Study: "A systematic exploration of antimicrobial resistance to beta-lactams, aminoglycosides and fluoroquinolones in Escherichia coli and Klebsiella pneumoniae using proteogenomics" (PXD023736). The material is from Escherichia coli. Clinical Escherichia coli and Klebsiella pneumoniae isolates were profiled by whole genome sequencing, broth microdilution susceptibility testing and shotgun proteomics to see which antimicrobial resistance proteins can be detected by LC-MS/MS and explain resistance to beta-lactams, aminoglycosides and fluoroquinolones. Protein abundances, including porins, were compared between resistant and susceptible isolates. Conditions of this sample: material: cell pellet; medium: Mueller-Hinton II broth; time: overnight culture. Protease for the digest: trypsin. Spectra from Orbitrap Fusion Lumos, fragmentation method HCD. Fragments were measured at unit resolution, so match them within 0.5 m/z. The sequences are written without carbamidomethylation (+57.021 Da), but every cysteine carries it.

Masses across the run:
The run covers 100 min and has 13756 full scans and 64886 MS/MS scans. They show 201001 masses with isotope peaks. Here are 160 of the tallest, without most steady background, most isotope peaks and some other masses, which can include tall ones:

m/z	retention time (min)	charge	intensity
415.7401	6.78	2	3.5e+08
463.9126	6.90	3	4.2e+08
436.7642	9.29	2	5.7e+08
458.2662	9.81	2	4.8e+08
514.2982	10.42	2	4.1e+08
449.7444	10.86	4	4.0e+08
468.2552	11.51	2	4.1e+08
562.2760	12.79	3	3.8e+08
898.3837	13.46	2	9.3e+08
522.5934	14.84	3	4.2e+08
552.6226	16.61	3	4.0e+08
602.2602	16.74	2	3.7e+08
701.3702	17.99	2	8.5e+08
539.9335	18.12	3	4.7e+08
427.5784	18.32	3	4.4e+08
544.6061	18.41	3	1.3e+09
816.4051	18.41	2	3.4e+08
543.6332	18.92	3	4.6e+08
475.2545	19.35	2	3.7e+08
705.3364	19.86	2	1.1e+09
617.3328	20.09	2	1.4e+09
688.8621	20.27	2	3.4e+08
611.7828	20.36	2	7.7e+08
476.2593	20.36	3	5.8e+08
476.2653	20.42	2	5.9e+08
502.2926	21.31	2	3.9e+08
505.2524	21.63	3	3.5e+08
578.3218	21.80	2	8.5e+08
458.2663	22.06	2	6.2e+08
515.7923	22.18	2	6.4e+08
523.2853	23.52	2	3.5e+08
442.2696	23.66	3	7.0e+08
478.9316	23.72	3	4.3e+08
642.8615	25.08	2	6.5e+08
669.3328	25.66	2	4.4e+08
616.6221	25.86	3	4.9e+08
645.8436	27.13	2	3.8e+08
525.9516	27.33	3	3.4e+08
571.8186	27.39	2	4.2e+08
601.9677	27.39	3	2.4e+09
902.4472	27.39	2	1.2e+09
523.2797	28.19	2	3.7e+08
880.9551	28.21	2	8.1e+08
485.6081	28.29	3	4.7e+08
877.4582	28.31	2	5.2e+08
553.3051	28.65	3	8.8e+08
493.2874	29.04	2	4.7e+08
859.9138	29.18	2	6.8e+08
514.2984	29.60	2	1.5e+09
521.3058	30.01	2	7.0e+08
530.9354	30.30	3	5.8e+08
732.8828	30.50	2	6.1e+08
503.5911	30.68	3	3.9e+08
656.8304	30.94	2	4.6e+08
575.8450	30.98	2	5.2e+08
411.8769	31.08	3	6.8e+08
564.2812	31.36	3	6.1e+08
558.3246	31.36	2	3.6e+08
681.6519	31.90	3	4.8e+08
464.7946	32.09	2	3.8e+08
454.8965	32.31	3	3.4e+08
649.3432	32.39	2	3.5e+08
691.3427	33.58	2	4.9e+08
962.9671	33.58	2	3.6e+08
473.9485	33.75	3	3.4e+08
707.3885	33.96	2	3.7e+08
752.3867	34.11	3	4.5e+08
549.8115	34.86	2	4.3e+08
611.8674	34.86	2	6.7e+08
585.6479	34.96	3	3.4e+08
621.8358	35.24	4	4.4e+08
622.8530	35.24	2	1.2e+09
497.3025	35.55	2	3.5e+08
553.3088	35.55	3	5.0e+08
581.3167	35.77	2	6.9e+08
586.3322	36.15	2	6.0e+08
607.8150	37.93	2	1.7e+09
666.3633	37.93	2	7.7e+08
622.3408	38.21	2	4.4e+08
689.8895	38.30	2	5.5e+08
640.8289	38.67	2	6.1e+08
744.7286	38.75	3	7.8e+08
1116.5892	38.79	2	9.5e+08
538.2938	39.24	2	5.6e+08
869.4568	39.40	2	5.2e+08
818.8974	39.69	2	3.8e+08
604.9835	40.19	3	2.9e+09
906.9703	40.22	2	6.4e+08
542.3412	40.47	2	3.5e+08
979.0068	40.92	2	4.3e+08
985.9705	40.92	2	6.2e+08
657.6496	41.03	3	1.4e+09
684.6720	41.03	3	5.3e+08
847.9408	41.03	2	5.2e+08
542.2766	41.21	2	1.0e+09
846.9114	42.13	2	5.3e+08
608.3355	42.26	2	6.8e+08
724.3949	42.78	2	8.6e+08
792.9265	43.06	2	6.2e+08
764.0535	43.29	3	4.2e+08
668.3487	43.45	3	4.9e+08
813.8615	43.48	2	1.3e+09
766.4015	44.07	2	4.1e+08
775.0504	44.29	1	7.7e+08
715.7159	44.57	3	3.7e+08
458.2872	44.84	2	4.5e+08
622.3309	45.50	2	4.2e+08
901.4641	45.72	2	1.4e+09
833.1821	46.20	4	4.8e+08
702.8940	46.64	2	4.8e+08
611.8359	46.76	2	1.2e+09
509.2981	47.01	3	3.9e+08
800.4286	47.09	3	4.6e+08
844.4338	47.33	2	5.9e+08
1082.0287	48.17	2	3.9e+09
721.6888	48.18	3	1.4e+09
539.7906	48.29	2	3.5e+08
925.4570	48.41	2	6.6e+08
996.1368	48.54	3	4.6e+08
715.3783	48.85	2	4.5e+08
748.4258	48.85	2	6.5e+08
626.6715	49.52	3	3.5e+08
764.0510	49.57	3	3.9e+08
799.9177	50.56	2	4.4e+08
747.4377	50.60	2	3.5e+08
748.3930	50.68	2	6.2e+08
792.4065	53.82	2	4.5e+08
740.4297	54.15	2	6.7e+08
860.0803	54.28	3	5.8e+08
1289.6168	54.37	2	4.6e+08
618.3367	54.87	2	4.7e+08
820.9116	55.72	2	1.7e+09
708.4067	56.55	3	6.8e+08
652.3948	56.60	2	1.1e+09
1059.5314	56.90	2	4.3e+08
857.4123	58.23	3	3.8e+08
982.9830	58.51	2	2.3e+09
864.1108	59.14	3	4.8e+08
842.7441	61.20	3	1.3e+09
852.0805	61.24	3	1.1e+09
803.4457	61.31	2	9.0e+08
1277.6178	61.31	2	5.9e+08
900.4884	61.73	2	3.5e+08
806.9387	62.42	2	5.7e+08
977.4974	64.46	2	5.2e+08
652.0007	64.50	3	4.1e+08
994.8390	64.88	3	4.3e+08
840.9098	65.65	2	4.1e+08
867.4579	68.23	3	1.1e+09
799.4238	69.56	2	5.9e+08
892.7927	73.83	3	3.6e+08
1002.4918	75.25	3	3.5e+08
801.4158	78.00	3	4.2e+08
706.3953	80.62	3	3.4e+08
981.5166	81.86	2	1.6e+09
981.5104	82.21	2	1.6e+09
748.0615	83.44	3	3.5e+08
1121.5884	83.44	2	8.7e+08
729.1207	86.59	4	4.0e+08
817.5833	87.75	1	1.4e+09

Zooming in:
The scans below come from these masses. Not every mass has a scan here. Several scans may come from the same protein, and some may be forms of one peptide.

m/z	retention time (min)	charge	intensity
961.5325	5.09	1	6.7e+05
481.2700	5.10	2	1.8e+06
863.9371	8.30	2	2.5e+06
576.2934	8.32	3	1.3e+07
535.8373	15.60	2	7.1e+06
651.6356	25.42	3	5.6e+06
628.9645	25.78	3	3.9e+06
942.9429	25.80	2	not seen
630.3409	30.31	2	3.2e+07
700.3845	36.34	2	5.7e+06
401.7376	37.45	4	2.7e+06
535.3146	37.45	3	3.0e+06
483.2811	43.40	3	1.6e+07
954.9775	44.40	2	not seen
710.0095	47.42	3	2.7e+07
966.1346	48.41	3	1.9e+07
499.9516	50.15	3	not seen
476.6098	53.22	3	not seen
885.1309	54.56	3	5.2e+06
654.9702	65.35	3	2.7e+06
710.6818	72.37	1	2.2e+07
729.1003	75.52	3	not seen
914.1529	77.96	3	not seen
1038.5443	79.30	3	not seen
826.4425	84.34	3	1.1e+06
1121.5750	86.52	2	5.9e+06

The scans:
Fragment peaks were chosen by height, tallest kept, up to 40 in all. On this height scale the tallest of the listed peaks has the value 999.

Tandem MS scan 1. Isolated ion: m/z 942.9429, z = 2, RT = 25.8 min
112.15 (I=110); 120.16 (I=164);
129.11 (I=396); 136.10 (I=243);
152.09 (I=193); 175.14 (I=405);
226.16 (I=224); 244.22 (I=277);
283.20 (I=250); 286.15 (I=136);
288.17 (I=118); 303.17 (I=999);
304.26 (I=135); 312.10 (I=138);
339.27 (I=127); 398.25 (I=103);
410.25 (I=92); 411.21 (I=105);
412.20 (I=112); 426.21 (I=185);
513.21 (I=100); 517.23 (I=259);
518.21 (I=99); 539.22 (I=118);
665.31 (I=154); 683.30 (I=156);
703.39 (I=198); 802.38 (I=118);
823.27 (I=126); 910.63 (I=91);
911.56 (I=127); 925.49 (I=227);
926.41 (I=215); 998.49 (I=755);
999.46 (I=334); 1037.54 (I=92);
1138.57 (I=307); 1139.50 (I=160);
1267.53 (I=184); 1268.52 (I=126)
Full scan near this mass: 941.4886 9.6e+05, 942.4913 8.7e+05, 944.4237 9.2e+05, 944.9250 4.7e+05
Fragment annotation: 136.10 [imm(Y)], 175.14 [y1], 283.20 [a2], 286.15 [y2-17], 303.17 [y2], 398.25 [a3], 426.21 [b3], 517.23 [y4], 518.21 [y4 M+1], 665.31 [b5-18], 683.30 [b5], 703.39 [y6], 802.38 [y7], 998.49 [y9], 999.46 [y9 M+1]
Possible sequences:
* FYDKEGM[Oxidation]PVVADVDQR	firm
Protein: Uncharacterized transcriptional regulator YjhU (yjhU, P39356)

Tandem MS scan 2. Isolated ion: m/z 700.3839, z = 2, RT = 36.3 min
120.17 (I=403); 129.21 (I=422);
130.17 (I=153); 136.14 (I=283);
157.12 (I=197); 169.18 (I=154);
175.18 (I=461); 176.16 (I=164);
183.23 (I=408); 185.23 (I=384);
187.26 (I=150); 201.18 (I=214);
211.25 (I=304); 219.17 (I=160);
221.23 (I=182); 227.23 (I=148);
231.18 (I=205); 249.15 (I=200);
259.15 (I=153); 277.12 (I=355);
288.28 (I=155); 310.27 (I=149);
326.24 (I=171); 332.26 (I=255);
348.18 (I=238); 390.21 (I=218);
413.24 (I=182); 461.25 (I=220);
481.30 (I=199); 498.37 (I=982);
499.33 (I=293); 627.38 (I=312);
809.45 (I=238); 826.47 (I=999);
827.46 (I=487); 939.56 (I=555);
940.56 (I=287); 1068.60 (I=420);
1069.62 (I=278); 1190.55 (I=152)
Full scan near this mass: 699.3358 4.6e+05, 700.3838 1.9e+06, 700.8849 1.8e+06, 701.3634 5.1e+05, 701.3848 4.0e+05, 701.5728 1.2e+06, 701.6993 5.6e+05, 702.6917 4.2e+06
Fragment annotation: 157.12 [a2 or y1-18], 175.18 [y1], 185.23 [b2], 288.28 [y2], 332.26 [b3], 461.25 [b4], 481.30 [y4-17], 498.37 [y4], 499.33 [y4 M+1], 627.38 [y5], 809.45 [y7-17], 826.47 [y7], 827.46 [y7 M+1], 939.56 [y8], 940.56 [y8 M+1], 1068.60 [y9], 1069.62 [y9 M+1]
Possible sequences:
* LAM[Oxidation]ELQAEPIIR	firm
Protein: Uncharacterized transcriptional regulator YjhU (yjhU, P39356)

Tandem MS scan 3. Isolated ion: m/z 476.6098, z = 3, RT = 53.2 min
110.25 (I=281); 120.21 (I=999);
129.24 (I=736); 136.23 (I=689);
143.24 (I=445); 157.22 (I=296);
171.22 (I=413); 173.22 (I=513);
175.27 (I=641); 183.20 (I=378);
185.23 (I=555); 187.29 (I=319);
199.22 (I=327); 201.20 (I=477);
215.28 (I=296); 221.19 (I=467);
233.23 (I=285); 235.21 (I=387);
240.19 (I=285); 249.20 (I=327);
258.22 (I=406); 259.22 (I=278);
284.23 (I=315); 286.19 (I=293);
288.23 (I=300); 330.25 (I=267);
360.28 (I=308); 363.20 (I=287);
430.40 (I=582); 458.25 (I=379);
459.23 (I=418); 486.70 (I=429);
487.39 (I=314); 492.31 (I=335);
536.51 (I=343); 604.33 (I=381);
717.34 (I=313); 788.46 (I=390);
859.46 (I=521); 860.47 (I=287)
Fragment annotation: 175.27 [y1], 258.22 [a3], 286.19 [b3], 330.25 [y3-17], 430.40 [y8^2+], 486.70 [y9^2+], 536.51 [y10^2+], 604.33 [y5], 717.34 [y6], 788.46 [y7], 859.46 [y8], 860.47 [y8 M+1]
Possible sequences:
* DGLAVLAALKETAR	firm
Protein: Dihydropteroate synthase (sul2, F2WK63)

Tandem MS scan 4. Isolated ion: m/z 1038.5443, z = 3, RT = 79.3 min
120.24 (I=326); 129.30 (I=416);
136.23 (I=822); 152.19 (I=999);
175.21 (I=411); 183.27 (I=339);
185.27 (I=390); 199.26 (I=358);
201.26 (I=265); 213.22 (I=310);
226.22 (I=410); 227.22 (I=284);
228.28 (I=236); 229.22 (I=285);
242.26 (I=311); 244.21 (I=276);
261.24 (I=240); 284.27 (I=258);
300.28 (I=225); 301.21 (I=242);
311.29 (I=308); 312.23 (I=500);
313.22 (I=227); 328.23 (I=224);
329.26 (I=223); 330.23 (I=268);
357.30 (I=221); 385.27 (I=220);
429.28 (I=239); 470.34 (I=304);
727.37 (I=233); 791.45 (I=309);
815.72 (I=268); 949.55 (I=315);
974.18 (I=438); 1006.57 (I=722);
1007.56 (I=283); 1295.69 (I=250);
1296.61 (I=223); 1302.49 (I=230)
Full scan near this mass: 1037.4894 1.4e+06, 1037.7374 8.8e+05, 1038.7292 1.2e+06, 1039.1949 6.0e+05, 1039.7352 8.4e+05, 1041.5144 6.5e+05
Fragment annotation: 120.24 [imm(F)], 129.30 [b2 or y1-18], 242.26 [b3], 949.55 [y8]
Possible sequences:
* AGLVDILGASGAENVQGEVQQKLDLFANEK	tentative
Protein: Fructose-1,6-bisphosphatase class 1 (fbp, Q8XCF0), if the peptide is right

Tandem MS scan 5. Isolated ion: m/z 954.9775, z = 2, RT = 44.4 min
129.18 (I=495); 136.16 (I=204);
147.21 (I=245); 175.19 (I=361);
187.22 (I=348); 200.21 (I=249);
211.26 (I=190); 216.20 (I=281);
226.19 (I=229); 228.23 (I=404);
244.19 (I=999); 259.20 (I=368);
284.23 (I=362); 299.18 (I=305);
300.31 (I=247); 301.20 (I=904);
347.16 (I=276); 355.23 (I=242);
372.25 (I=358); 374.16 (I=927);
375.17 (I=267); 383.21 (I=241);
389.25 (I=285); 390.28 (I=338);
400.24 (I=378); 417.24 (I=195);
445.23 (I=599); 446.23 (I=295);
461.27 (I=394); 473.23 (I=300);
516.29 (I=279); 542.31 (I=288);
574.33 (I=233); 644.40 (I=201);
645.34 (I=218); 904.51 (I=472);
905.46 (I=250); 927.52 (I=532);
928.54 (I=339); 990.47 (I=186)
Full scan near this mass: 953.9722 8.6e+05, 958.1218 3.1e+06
Fragment annotation: 129.18 [y1-18], 136.16 [imm(Y)], 147.21 [y1], 216.20 [a2], 226.19 [b2-18], 244.19 [b2], 301.20 [b3], 372.25 [a4], 383.21 [b4-17], 400.24 [b4], 445.23 [y4], 516.29 [y5], 542.31 [a6], 644.40 [y6], 904.51 [y8], 905.46 [y8 M+1]
Possible sequences:
* NEGVVASSAW[Trp->Kynurenin]PYQANALK	speculative
Protein: Bifunctional polyhydroxybutyrate synthase / ABC transporter periplasmic binding protein (ydcS, P76108), if the peptide is right

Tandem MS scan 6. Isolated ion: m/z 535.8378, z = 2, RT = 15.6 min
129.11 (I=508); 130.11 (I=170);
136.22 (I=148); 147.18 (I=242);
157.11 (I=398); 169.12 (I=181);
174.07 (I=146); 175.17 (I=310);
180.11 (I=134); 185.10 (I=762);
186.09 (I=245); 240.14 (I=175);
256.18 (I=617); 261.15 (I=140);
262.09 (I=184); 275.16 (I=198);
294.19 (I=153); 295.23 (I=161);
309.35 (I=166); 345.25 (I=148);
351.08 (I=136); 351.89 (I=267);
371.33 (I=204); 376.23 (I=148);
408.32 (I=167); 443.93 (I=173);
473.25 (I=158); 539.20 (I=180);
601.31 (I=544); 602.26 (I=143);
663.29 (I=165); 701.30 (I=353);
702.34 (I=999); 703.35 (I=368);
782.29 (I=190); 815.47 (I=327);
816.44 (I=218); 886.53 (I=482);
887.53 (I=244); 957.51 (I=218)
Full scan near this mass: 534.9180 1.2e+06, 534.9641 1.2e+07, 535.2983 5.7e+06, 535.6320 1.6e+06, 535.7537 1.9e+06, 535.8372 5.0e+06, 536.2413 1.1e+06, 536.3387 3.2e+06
Fragment annotation: 157.11 [a2], 175.17 [y1], 185.10 [b2], 256.18 [b3], 351.89 [y7^2+], 408.32 [y8^2+], 443.93 [y9^2+], 473.25 [y4], 601.31 [y6], 602.26 [y6 M+1], 702.34 [y7], 703.35 [y7 M+1], 815.47 [y8], 816.44 [y8 M+1], 886.53 [y9], 887.53 [y9 M+1], 957.51 [y10]
Possible sequences:
* IAALTGAGIKR	firm
Protein: Dihydropteroate synthase (sul2, F2WK63)

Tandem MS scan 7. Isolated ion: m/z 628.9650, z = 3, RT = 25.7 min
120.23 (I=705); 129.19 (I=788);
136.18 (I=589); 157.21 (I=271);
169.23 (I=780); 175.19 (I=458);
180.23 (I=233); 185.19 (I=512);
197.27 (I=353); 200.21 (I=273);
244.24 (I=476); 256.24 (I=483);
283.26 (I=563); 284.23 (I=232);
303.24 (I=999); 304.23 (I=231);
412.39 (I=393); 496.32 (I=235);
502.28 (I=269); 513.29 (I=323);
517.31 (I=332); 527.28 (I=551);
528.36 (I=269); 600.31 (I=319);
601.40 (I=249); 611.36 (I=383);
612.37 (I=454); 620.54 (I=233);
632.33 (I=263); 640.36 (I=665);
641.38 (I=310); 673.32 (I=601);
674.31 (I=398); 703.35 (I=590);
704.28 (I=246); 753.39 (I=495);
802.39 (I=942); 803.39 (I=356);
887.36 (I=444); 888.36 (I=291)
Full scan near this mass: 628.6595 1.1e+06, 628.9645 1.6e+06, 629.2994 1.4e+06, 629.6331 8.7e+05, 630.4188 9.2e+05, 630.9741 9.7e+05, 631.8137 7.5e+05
Same neutral mass as scan 1, at another charge and at about the same time. The peaks in common include that scan's y1, y2, y4, y6 and y7.
Fragment annotation: 120.23 [imm(F)], 136.18 [imm(Y)], 157.21 [y1-18], 175.19 [y1], 283.26 [a2], 303.24 [y2], 517.31 [y4], 632.33 [y5], 703.35 [y6], 704.28 [y6 M+1], 802.39 [y7], 803.39 [y7 M+1], 887.36 [b7], 888.36 [b7 M+1]
Possible sequences:
* FYDKEGM[Oxidation]PVVADVDQR	firm
Protein: Uncharacterized transcriptional regulator YjhU (yjhU, P39356)

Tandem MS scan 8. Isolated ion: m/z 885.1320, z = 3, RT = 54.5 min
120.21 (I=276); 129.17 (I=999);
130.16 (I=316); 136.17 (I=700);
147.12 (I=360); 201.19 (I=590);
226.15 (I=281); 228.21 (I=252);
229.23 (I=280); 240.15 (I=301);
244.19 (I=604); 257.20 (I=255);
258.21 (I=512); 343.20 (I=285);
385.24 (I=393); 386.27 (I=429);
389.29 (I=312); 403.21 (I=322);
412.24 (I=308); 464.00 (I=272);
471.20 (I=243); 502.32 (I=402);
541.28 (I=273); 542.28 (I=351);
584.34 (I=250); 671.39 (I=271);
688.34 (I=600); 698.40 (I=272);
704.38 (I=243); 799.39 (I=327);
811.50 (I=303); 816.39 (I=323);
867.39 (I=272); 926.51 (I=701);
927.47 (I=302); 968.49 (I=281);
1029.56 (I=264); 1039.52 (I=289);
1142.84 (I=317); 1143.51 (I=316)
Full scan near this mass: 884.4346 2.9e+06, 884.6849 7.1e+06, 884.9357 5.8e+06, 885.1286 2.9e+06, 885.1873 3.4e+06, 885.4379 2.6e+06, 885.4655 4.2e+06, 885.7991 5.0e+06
Fragment annotation: 147.12 [y1], 201.19 [a2], 229.23 [b2], 257.20 [y2-18], 343.20 [b3], 385.24 [y3-18], 403.21 [y3], 464.00 [b9^2+], 471.20 [b4], 502.32 [y4], 542.28 [b5], 671.39 [y6-17], 688.34 [y6], 704.38 [b15-17^2+ or b15-18^2+], 811.50 [b8], 816.39 [y7], 926.51 [b9], 927.47 [b9 M+1], 1029.56 [y9], 1039.52 [b10]
Possible sequences:
* DINKAGLVDILGASGAENVQGEVQQK	firm
Protein: Fructose-1,6-bisphosphatase class 1 (fbp, Q8XCF0)

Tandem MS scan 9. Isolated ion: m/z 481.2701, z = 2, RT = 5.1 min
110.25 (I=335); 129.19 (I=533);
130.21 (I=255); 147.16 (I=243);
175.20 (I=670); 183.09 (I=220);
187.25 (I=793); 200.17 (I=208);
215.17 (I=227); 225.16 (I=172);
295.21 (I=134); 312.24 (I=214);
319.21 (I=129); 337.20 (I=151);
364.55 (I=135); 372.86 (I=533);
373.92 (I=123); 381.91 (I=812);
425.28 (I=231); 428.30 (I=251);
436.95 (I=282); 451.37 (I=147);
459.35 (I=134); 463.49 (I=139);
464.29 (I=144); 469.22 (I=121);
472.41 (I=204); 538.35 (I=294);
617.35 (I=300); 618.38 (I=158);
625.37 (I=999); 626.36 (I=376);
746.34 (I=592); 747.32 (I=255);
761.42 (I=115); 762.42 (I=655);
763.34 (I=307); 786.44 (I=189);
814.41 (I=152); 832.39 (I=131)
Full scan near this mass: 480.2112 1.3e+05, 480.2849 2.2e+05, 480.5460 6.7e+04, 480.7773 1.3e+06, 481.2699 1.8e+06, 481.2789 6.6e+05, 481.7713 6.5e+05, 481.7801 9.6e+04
Fragment annotation: 110.25 [imm(H)], 175.20 [y1], 183.09 [b2-17], 200.17 [b2], 295.21 [y2-17], 312.24 [y2], 319.21 [b3-18], 337.20 [b3], 381.91 [y6^2+], 425.28 [y3], 436.95 [y7-18^2+], 472.41 [precursor-18^2+], 538.35 [y4], 625.37 [y5], 626.36 [y5 M+1], 762.42 [y6], 763.34 [y6 M+1]
Possible sequences:
* AQHSLIHR	firm
Protein: Bifunctional polyhydroxybutyrate synthase / ABC transporter periplasmic binding protein (ydcS, P76108)

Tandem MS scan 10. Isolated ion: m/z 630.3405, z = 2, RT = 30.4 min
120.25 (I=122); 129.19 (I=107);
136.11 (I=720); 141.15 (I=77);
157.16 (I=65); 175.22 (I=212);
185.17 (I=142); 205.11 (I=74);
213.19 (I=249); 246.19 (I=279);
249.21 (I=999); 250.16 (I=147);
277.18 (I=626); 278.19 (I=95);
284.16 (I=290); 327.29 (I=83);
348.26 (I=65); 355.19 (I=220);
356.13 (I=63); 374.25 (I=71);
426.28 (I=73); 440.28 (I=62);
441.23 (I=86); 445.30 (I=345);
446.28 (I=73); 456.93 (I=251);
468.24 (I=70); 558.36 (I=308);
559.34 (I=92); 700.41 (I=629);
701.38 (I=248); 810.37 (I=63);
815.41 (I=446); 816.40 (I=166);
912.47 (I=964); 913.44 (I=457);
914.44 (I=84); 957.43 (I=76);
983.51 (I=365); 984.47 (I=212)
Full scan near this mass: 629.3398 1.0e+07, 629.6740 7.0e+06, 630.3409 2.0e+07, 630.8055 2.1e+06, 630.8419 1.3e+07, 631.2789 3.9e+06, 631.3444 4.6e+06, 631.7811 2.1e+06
Fragment annotation: 157.16 [y1-18], 175.22 [y1], 246.19 [y2], 249.21 [a2], 277.18 [b2], 348.26 [b3], 374.25 [y3], 445.30 [y4 or b4], 456.93 [y9^2+], 558.36 [y5], 559.34 [y5 M+1], 700.41 [y7], 701.38 [y7 M+1], 815.41 [y8], 816.40 [y8 M+1], 912.47 [y9], 913.44 [y9 M+1], 983.51 [y10], 984.47 [y10 M+1]
Possible sequences:
* YLAPDAAIAQAR	firm
Protein: Dihydropteroate synthase (sul2, F2WK63)

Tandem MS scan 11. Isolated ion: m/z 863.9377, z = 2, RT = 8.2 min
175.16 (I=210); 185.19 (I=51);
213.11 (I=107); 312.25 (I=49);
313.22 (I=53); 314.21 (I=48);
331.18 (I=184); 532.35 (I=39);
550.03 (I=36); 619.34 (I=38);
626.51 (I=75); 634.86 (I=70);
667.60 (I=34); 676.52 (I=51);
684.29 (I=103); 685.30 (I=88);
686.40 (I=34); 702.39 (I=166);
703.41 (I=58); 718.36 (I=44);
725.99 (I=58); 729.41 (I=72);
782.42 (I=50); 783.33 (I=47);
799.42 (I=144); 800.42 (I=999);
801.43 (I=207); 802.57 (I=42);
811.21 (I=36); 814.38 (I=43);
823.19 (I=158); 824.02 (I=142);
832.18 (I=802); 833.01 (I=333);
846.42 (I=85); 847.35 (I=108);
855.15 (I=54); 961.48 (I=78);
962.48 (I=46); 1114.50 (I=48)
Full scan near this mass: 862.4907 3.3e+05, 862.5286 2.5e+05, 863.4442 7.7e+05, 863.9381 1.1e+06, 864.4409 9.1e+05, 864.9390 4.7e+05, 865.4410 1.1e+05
Fragment annotation: 175.16 [y1], 185.19 [a2], 213.11 [b2], 312.25 [b3], 313.22 [y2-18], 331.18 [y2], 634.86 [y11^2+], 684.29 [y6-18], 702.39 [y6], 703.41 [y6 M+1], 782.42 [b7], 799.42 [y7-18], 800.42 [y7-17], 801.43 [y7-17 M+1], 855.15 [precursor-18^2+], 1114.50 [y10-17]
Possible sequences:
* LVVM[Oxidation]HSVQDGQADRR	firm
Protein: Dihydropteroate synthase (sul2, F2WK63)

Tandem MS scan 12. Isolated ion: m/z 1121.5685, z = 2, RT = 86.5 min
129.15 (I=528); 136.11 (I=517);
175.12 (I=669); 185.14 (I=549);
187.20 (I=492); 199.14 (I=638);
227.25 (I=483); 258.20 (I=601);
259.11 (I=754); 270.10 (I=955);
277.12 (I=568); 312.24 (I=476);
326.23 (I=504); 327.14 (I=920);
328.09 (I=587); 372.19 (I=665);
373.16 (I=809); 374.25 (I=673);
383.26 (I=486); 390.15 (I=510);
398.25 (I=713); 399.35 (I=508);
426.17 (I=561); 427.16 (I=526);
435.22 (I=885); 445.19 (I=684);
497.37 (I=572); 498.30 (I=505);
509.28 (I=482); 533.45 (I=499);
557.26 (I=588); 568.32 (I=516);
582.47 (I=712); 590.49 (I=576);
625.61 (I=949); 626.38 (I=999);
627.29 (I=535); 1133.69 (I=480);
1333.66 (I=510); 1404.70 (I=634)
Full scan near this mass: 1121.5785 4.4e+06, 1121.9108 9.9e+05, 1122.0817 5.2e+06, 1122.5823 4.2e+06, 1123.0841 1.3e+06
Fragment annotation: 175.12 [y1], 270.10 [y2-18], 327.14 [b4], 398.25 [a5], 426.17 [b5], 435.22 [y3]
Possible sequences:
* GPGDVGAATLAAELAAAAGGADFIR	tentative
Protein: Dihydropteroate synthase (sul2, F2WK63), if the peptide is right

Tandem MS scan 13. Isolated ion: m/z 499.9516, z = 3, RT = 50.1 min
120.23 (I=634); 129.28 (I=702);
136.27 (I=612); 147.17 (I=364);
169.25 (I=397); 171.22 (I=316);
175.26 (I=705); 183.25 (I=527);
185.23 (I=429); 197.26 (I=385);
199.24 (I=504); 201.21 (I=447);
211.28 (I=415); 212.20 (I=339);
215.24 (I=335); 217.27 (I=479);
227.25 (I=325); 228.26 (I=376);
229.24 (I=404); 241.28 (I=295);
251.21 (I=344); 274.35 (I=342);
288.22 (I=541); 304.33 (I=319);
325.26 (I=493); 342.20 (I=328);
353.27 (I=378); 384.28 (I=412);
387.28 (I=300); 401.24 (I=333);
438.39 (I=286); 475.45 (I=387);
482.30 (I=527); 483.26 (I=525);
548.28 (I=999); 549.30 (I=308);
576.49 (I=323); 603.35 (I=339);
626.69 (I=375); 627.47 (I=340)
Fragment annotation: 147.17 [y1], 228.26 [b2], 325.26 [b3], 438.39 [b4], 548.28 [y4], 549.30 [y4 M+1]
Possible sequences:
* VQPINTALIPNW[Trp->Kynurenin]K	good
Protein: Bifunctional polyhydroxybutyrate synthase / ABC transporter periplasmic binding protein (ydcS, P76108)

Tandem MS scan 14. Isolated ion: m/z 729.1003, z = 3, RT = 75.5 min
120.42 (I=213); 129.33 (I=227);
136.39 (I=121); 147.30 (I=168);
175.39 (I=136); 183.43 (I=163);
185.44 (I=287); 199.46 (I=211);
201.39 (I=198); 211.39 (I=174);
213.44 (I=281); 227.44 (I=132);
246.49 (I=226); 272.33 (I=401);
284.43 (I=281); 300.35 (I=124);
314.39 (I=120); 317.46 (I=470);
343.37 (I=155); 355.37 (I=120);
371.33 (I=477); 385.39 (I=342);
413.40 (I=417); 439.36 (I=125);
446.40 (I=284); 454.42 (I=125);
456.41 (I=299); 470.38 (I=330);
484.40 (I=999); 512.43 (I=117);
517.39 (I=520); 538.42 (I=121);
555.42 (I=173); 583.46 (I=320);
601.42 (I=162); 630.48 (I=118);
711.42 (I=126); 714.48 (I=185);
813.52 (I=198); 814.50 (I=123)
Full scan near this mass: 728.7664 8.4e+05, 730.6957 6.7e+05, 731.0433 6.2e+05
Fragment annotation: none made
Possible sequences: none found

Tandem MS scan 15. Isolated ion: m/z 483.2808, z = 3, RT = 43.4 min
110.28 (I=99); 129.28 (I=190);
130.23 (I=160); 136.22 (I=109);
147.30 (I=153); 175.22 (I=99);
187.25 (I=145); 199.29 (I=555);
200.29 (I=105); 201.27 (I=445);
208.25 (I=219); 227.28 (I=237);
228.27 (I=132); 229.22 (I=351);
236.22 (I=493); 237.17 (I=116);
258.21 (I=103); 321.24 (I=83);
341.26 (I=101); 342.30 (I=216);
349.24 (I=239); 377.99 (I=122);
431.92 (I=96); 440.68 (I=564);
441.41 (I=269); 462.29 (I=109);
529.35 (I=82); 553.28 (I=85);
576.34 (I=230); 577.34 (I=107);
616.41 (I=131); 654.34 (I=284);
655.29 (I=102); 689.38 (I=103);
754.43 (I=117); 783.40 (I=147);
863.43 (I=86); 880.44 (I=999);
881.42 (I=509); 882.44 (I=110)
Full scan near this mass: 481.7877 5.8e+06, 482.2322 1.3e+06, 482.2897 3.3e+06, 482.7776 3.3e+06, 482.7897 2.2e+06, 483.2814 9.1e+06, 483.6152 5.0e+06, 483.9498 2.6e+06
Fragment annotation: 110.28 [imm(H)], 175.22 [y1], 199.29 [a2], 227.28 [b2], 342.30 [b3], 440.68 [y7^2+], 553.28 [y4], 654.34 [y5], 655.29 [y5 M+1], 783.40 [y6], 880.44 [y7], 881.42 [y7 M+1]
Possible sequences:
* ILDIIPETLHQR	firm
Protein: Fructose-1,6-bisphosphatase class 1 (fbp, Q8XCF0)

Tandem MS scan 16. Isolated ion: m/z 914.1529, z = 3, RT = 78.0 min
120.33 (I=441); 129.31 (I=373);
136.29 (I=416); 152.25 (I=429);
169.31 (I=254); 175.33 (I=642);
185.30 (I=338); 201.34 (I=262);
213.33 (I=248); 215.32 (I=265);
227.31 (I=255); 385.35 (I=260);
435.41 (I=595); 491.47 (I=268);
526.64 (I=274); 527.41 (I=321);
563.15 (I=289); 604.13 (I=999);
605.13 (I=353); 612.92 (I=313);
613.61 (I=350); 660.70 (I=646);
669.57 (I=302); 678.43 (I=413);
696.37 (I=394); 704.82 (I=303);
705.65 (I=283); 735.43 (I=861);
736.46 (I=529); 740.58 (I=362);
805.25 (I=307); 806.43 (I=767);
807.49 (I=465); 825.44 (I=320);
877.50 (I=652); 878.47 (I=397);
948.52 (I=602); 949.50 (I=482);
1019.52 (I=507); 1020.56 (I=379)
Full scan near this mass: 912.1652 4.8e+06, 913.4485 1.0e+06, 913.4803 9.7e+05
Fragment annotation: 120.33 [imm(F)], 175.33 [y1], 185.30 [b2], 435.41 [y3], 491.47 [b11^2+], 526.64 [b12^2+], 612.92 [b14^2+], 669.57 [b15^2+], 678.43 [y6], 704.82 [b16^2+], 735.43 [y7], 736.46 [y7 M+1], 740.58 [b17^2+], 805.25 [b18^2+], 806.43 [y8], 807.49 [y8 M+1], 825.44 [b9], 877.50 [y9], 878.47 [y9 M+1], 948.52 [y10], 1019.52 [y11], 1020.56 [y11 M+1]
Possible sequences:
* ALTGRGPGDVGAATLAAELAAAAGGADFIR	firm
Protein: Dihydropteroate synthase (sul2, F2WK63)

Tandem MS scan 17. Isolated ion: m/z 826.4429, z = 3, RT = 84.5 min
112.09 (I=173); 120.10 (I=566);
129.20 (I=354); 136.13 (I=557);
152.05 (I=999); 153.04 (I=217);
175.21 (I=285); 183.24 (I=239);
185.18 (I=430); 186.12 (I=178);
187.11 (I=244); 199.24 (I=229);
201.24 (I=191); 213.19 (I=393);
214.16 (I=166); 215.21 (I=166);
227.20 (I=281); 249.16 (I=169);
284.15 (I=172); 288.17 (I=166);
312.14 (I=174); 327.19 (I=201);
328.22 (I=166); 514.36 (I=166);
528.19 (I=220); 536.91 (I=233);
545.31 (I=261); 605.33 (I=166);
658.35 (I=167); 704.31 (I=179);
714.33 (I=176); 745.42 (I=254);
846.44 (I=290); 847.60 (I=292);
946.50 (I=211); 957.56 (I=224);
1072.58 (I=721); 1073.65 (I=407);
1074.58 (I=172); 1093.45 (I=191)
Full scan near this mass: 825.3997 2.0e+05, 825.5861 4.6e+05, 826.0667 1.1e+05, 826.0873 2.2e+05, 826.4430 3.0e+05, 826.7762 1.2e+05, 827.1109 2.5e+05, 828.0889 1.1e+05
Fragment annotation: 120.10 [imm(F)], 175.21 [y1], 185.18 [a2], 213.19 [b2], 536.91 [y10^2+], 545.31 [y5], 658.35 [y6], 714.33 [a7], 745.42 [y7], 846.44 [y8], 946.50 [b9], 957.56 [y9-18], 1072.58 [y10], 1073.65 [y10 M+1], 1093.45 [b10]
Possible sequences:
* LVLDPGM[Oxidation]GFFLGAAPETSLSVLAR	good
Protein: Dihydropteroate synthase (sul2, F2WK63)

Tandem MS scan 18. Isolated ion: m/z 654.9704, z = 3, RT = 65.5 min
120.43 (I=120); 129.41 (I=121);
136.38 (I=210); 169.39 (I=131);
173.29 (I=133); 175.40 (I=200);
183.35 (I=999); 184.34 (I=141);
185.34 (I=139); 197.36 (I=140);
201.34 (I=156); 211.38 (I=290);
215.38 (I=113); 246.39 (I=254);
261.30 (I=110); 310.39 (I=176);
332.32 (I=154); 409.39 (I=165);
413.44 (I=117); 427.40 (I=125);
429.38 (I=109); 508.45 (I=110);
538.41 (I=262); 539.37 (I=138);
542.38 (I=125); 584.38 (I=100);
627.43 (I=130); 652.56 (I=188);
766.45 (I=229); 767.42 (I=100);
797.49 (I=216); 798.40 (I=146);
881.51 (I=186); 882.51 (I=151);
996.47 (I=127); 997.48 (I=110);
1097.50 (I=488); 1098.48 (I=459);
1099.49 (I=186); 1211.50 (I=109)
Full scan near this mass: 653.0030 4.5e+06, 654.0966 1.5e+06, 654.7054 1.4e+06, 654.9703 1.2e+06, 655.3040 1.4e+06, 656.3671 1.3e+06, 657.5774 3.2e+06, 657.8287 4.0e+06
Fragment annotation: 120.43 [imm(F)], 173.29 [a2], 175.40 [y1], 183.35 [b2-18], 201.34 [b2], 246.39 [y2], 508.45 [y4], 797.49 [y7]
Possible sequences:
* EAPAGDIM[Oxidation]DHIAAFFDAR	good
Protein: Dihydropteroate synthase (sul2, F2WK63)

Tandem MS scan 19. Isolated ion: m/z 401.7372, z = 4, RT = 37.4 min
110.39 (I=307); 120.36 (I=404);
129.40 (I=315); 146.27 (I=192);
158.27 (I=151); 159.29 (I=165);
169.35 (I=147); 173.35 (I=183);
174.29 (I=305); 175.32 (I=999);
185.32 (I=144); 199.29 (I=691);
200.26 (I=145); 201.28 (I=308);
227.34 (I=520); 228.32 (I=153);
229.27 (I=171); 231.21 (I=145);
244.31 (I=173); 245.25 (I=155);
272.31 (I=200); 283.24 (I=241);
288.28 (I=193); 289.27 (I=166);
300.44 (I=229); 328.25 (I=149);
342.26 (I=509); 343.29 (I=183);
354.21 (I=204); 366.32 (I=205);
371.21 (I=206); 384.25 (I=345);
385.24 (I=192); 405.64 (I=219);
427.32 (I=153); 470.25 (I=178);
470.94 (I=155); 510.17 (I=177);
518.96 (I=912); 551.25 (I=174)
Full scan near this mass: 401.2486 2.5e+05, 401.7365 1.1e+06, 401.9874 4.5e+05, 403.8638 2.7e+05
Relative to scan 15, this peptide measures about 156.10 Da heavier. Recurring here: scan 15's b2, b3 and y1. Moved by the same mass, divided by the ion's charge: scan 15's y7^2+ to 518.96 (y8^2+ here).
Fragment annotation: 110.39 [imm(H)], 175.32 [y1], 199.29 [a2], 227.34 [b2], 342.26 [b3], 384.25 [y9^3+], 518.96 [y8^2+]
Possible sequences:
* ILDIIPETLHQRR	firm
Protein: Fructose-1,6-bisphosphatase class 1 (fbp, Q8XCF0)

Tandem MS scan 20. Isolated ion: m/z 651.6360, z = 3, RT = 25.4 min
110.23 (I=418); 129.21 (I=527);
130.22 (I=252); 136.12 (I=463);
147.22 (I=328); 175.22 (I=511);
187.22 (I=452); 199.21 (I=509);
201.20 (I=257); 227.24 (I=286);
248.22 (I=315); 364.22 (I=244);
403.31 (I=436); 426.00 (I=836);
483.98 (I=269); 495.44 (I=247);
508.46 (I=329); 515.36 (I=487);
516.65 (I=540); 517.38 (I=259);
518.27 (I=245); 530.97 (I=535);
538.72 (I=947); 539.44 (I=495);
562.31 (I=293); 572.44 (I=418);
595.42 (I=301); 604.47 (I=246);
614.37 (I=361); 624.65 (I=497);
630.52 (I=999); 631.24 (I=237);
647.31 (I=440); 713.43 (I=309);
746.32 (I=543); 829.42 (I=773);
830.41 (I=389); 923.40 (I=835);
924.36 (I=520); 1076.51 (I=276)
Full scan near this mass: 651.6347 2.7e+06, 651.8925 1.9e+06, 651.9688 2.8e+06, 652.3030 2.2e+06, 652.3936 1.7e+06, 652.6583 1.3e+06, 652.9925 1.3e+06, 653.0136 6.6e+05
Fragment annotation: 110.23 [imm(H)], 129.21 [a1], 175.22 [y1], 227.24 [b2-17], 403.31 [y3], 530.97 [b9^2+], 604.47 [b10^2+], 630.52 [y10^2+], 647.31 [y5], 746.32 [y6], 923.40 [b8], 924.36 [b8 M+1]
Possible sequences:
* RSFFVGNDHM[Oxidation]VEDVER	firm
Protein: Fructose-1,6-bisphosphatase class 1 (fbp, Q8XCF0)

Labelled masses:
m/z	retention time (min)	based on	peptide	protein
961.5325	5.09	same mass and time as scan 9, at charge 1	AQHSLIHR	ydcS
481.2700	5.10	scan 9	AQHSLIHR	ydcS
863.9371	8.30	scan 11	LVVM[Oxidation]HSVQDGQADRR	sul2
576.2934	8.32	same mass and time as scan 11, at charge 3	LVVM[Oxidation]HSVQDGQADRR	sul2
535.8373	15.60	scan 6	IAALTGAGIKR	sul2
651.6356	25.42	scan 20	RSFFVGNDHM[Oxidation]VEDVER	fbp
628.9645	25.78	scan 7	FYDKEGM[Oxidation]PVVADVDQR	yjhU
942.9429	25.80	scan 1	FYDKEGM[Oxidation]PVVADVDQR	yjhU
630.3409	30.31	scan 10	YLAPDAAIAQAR	sul2
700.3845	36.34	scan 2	LAM[Oxidation]ELQAEPIIR	yjhU
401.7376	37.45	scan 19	ILDIIPETLHQRR	fbp
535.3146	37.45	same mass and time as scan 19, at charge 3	ILDIIPETLHQRR	fbp
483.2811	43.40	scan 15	ILDIIPETLHQR	fbp
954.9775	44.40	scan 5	NEGVVASSAW[Trp->Kynurenin]PYQANALK (only a guess)	ydcS, if the peptide is right
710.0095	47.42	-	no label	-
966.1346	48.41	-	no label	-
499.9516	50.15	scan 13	VQPINTALIPNW[Trp->Kynurenin]K	ydcS
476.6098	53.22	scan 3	DGLAVLAALKETAR	sul2
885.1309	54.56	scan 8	DINKAGLVDILGASGAENVQGEVQQK	fbp
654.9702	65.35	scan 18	EAPAGDIM[Oxidation]DHIAAFFDAR	sul2
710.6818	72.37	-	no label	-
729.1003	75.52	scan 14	no label	-
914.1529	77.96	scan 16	ALTGRGPGDVGAATLAAELAAAAGGADFIR	sul2
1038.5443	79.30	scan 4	AGLVDILGASGAENVQGEVQQKLDLFANEK (uncertain)	fbp, if the peptide is right
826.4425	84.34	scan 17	LVLDPGM[Oxidation]GFFLGAAPETSLSVLAR	sul2
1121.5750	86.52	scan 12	GPGDVGAATLAAELAAAAGGADFIR (only a guess)	sul2, if the peptide is right

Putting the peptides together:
- Scans 1, 2 and 7: 2 peptides of Uncharacterized transcriptional regulator YjhU (yjhU, P39356). These scans cover residues 193-204 and 256-271 of its 328 residues.
- Scans 3, 6, 10, 11, 16, 17 and 18: 7 peptides of Dihydropteroate synthase (sul2, F2WK63). These scans cover residues 24-35, 125-168, 171-194, 218-247 and 256-269 of its 271 residues. Scan 12 may belong here too.
- Scans 8, 15, 19 and 20: 4 peptides of Fructose-1,6-bisphosphatase class 1 (fbp, Q8XCF0). These scans cover residues 39-64 and 297-324 of its 332 residues. Scan 4 may belong here too.
- Scans 9 and 13: 2 peptides of Bifunctional polyhydroxybutyrate synthase / ABC transporter periplasmic binding protein (ydcS, P76108). These scans cover residues 107-119 and 227-234 of its 381 residues. Scan 5 may belong here too.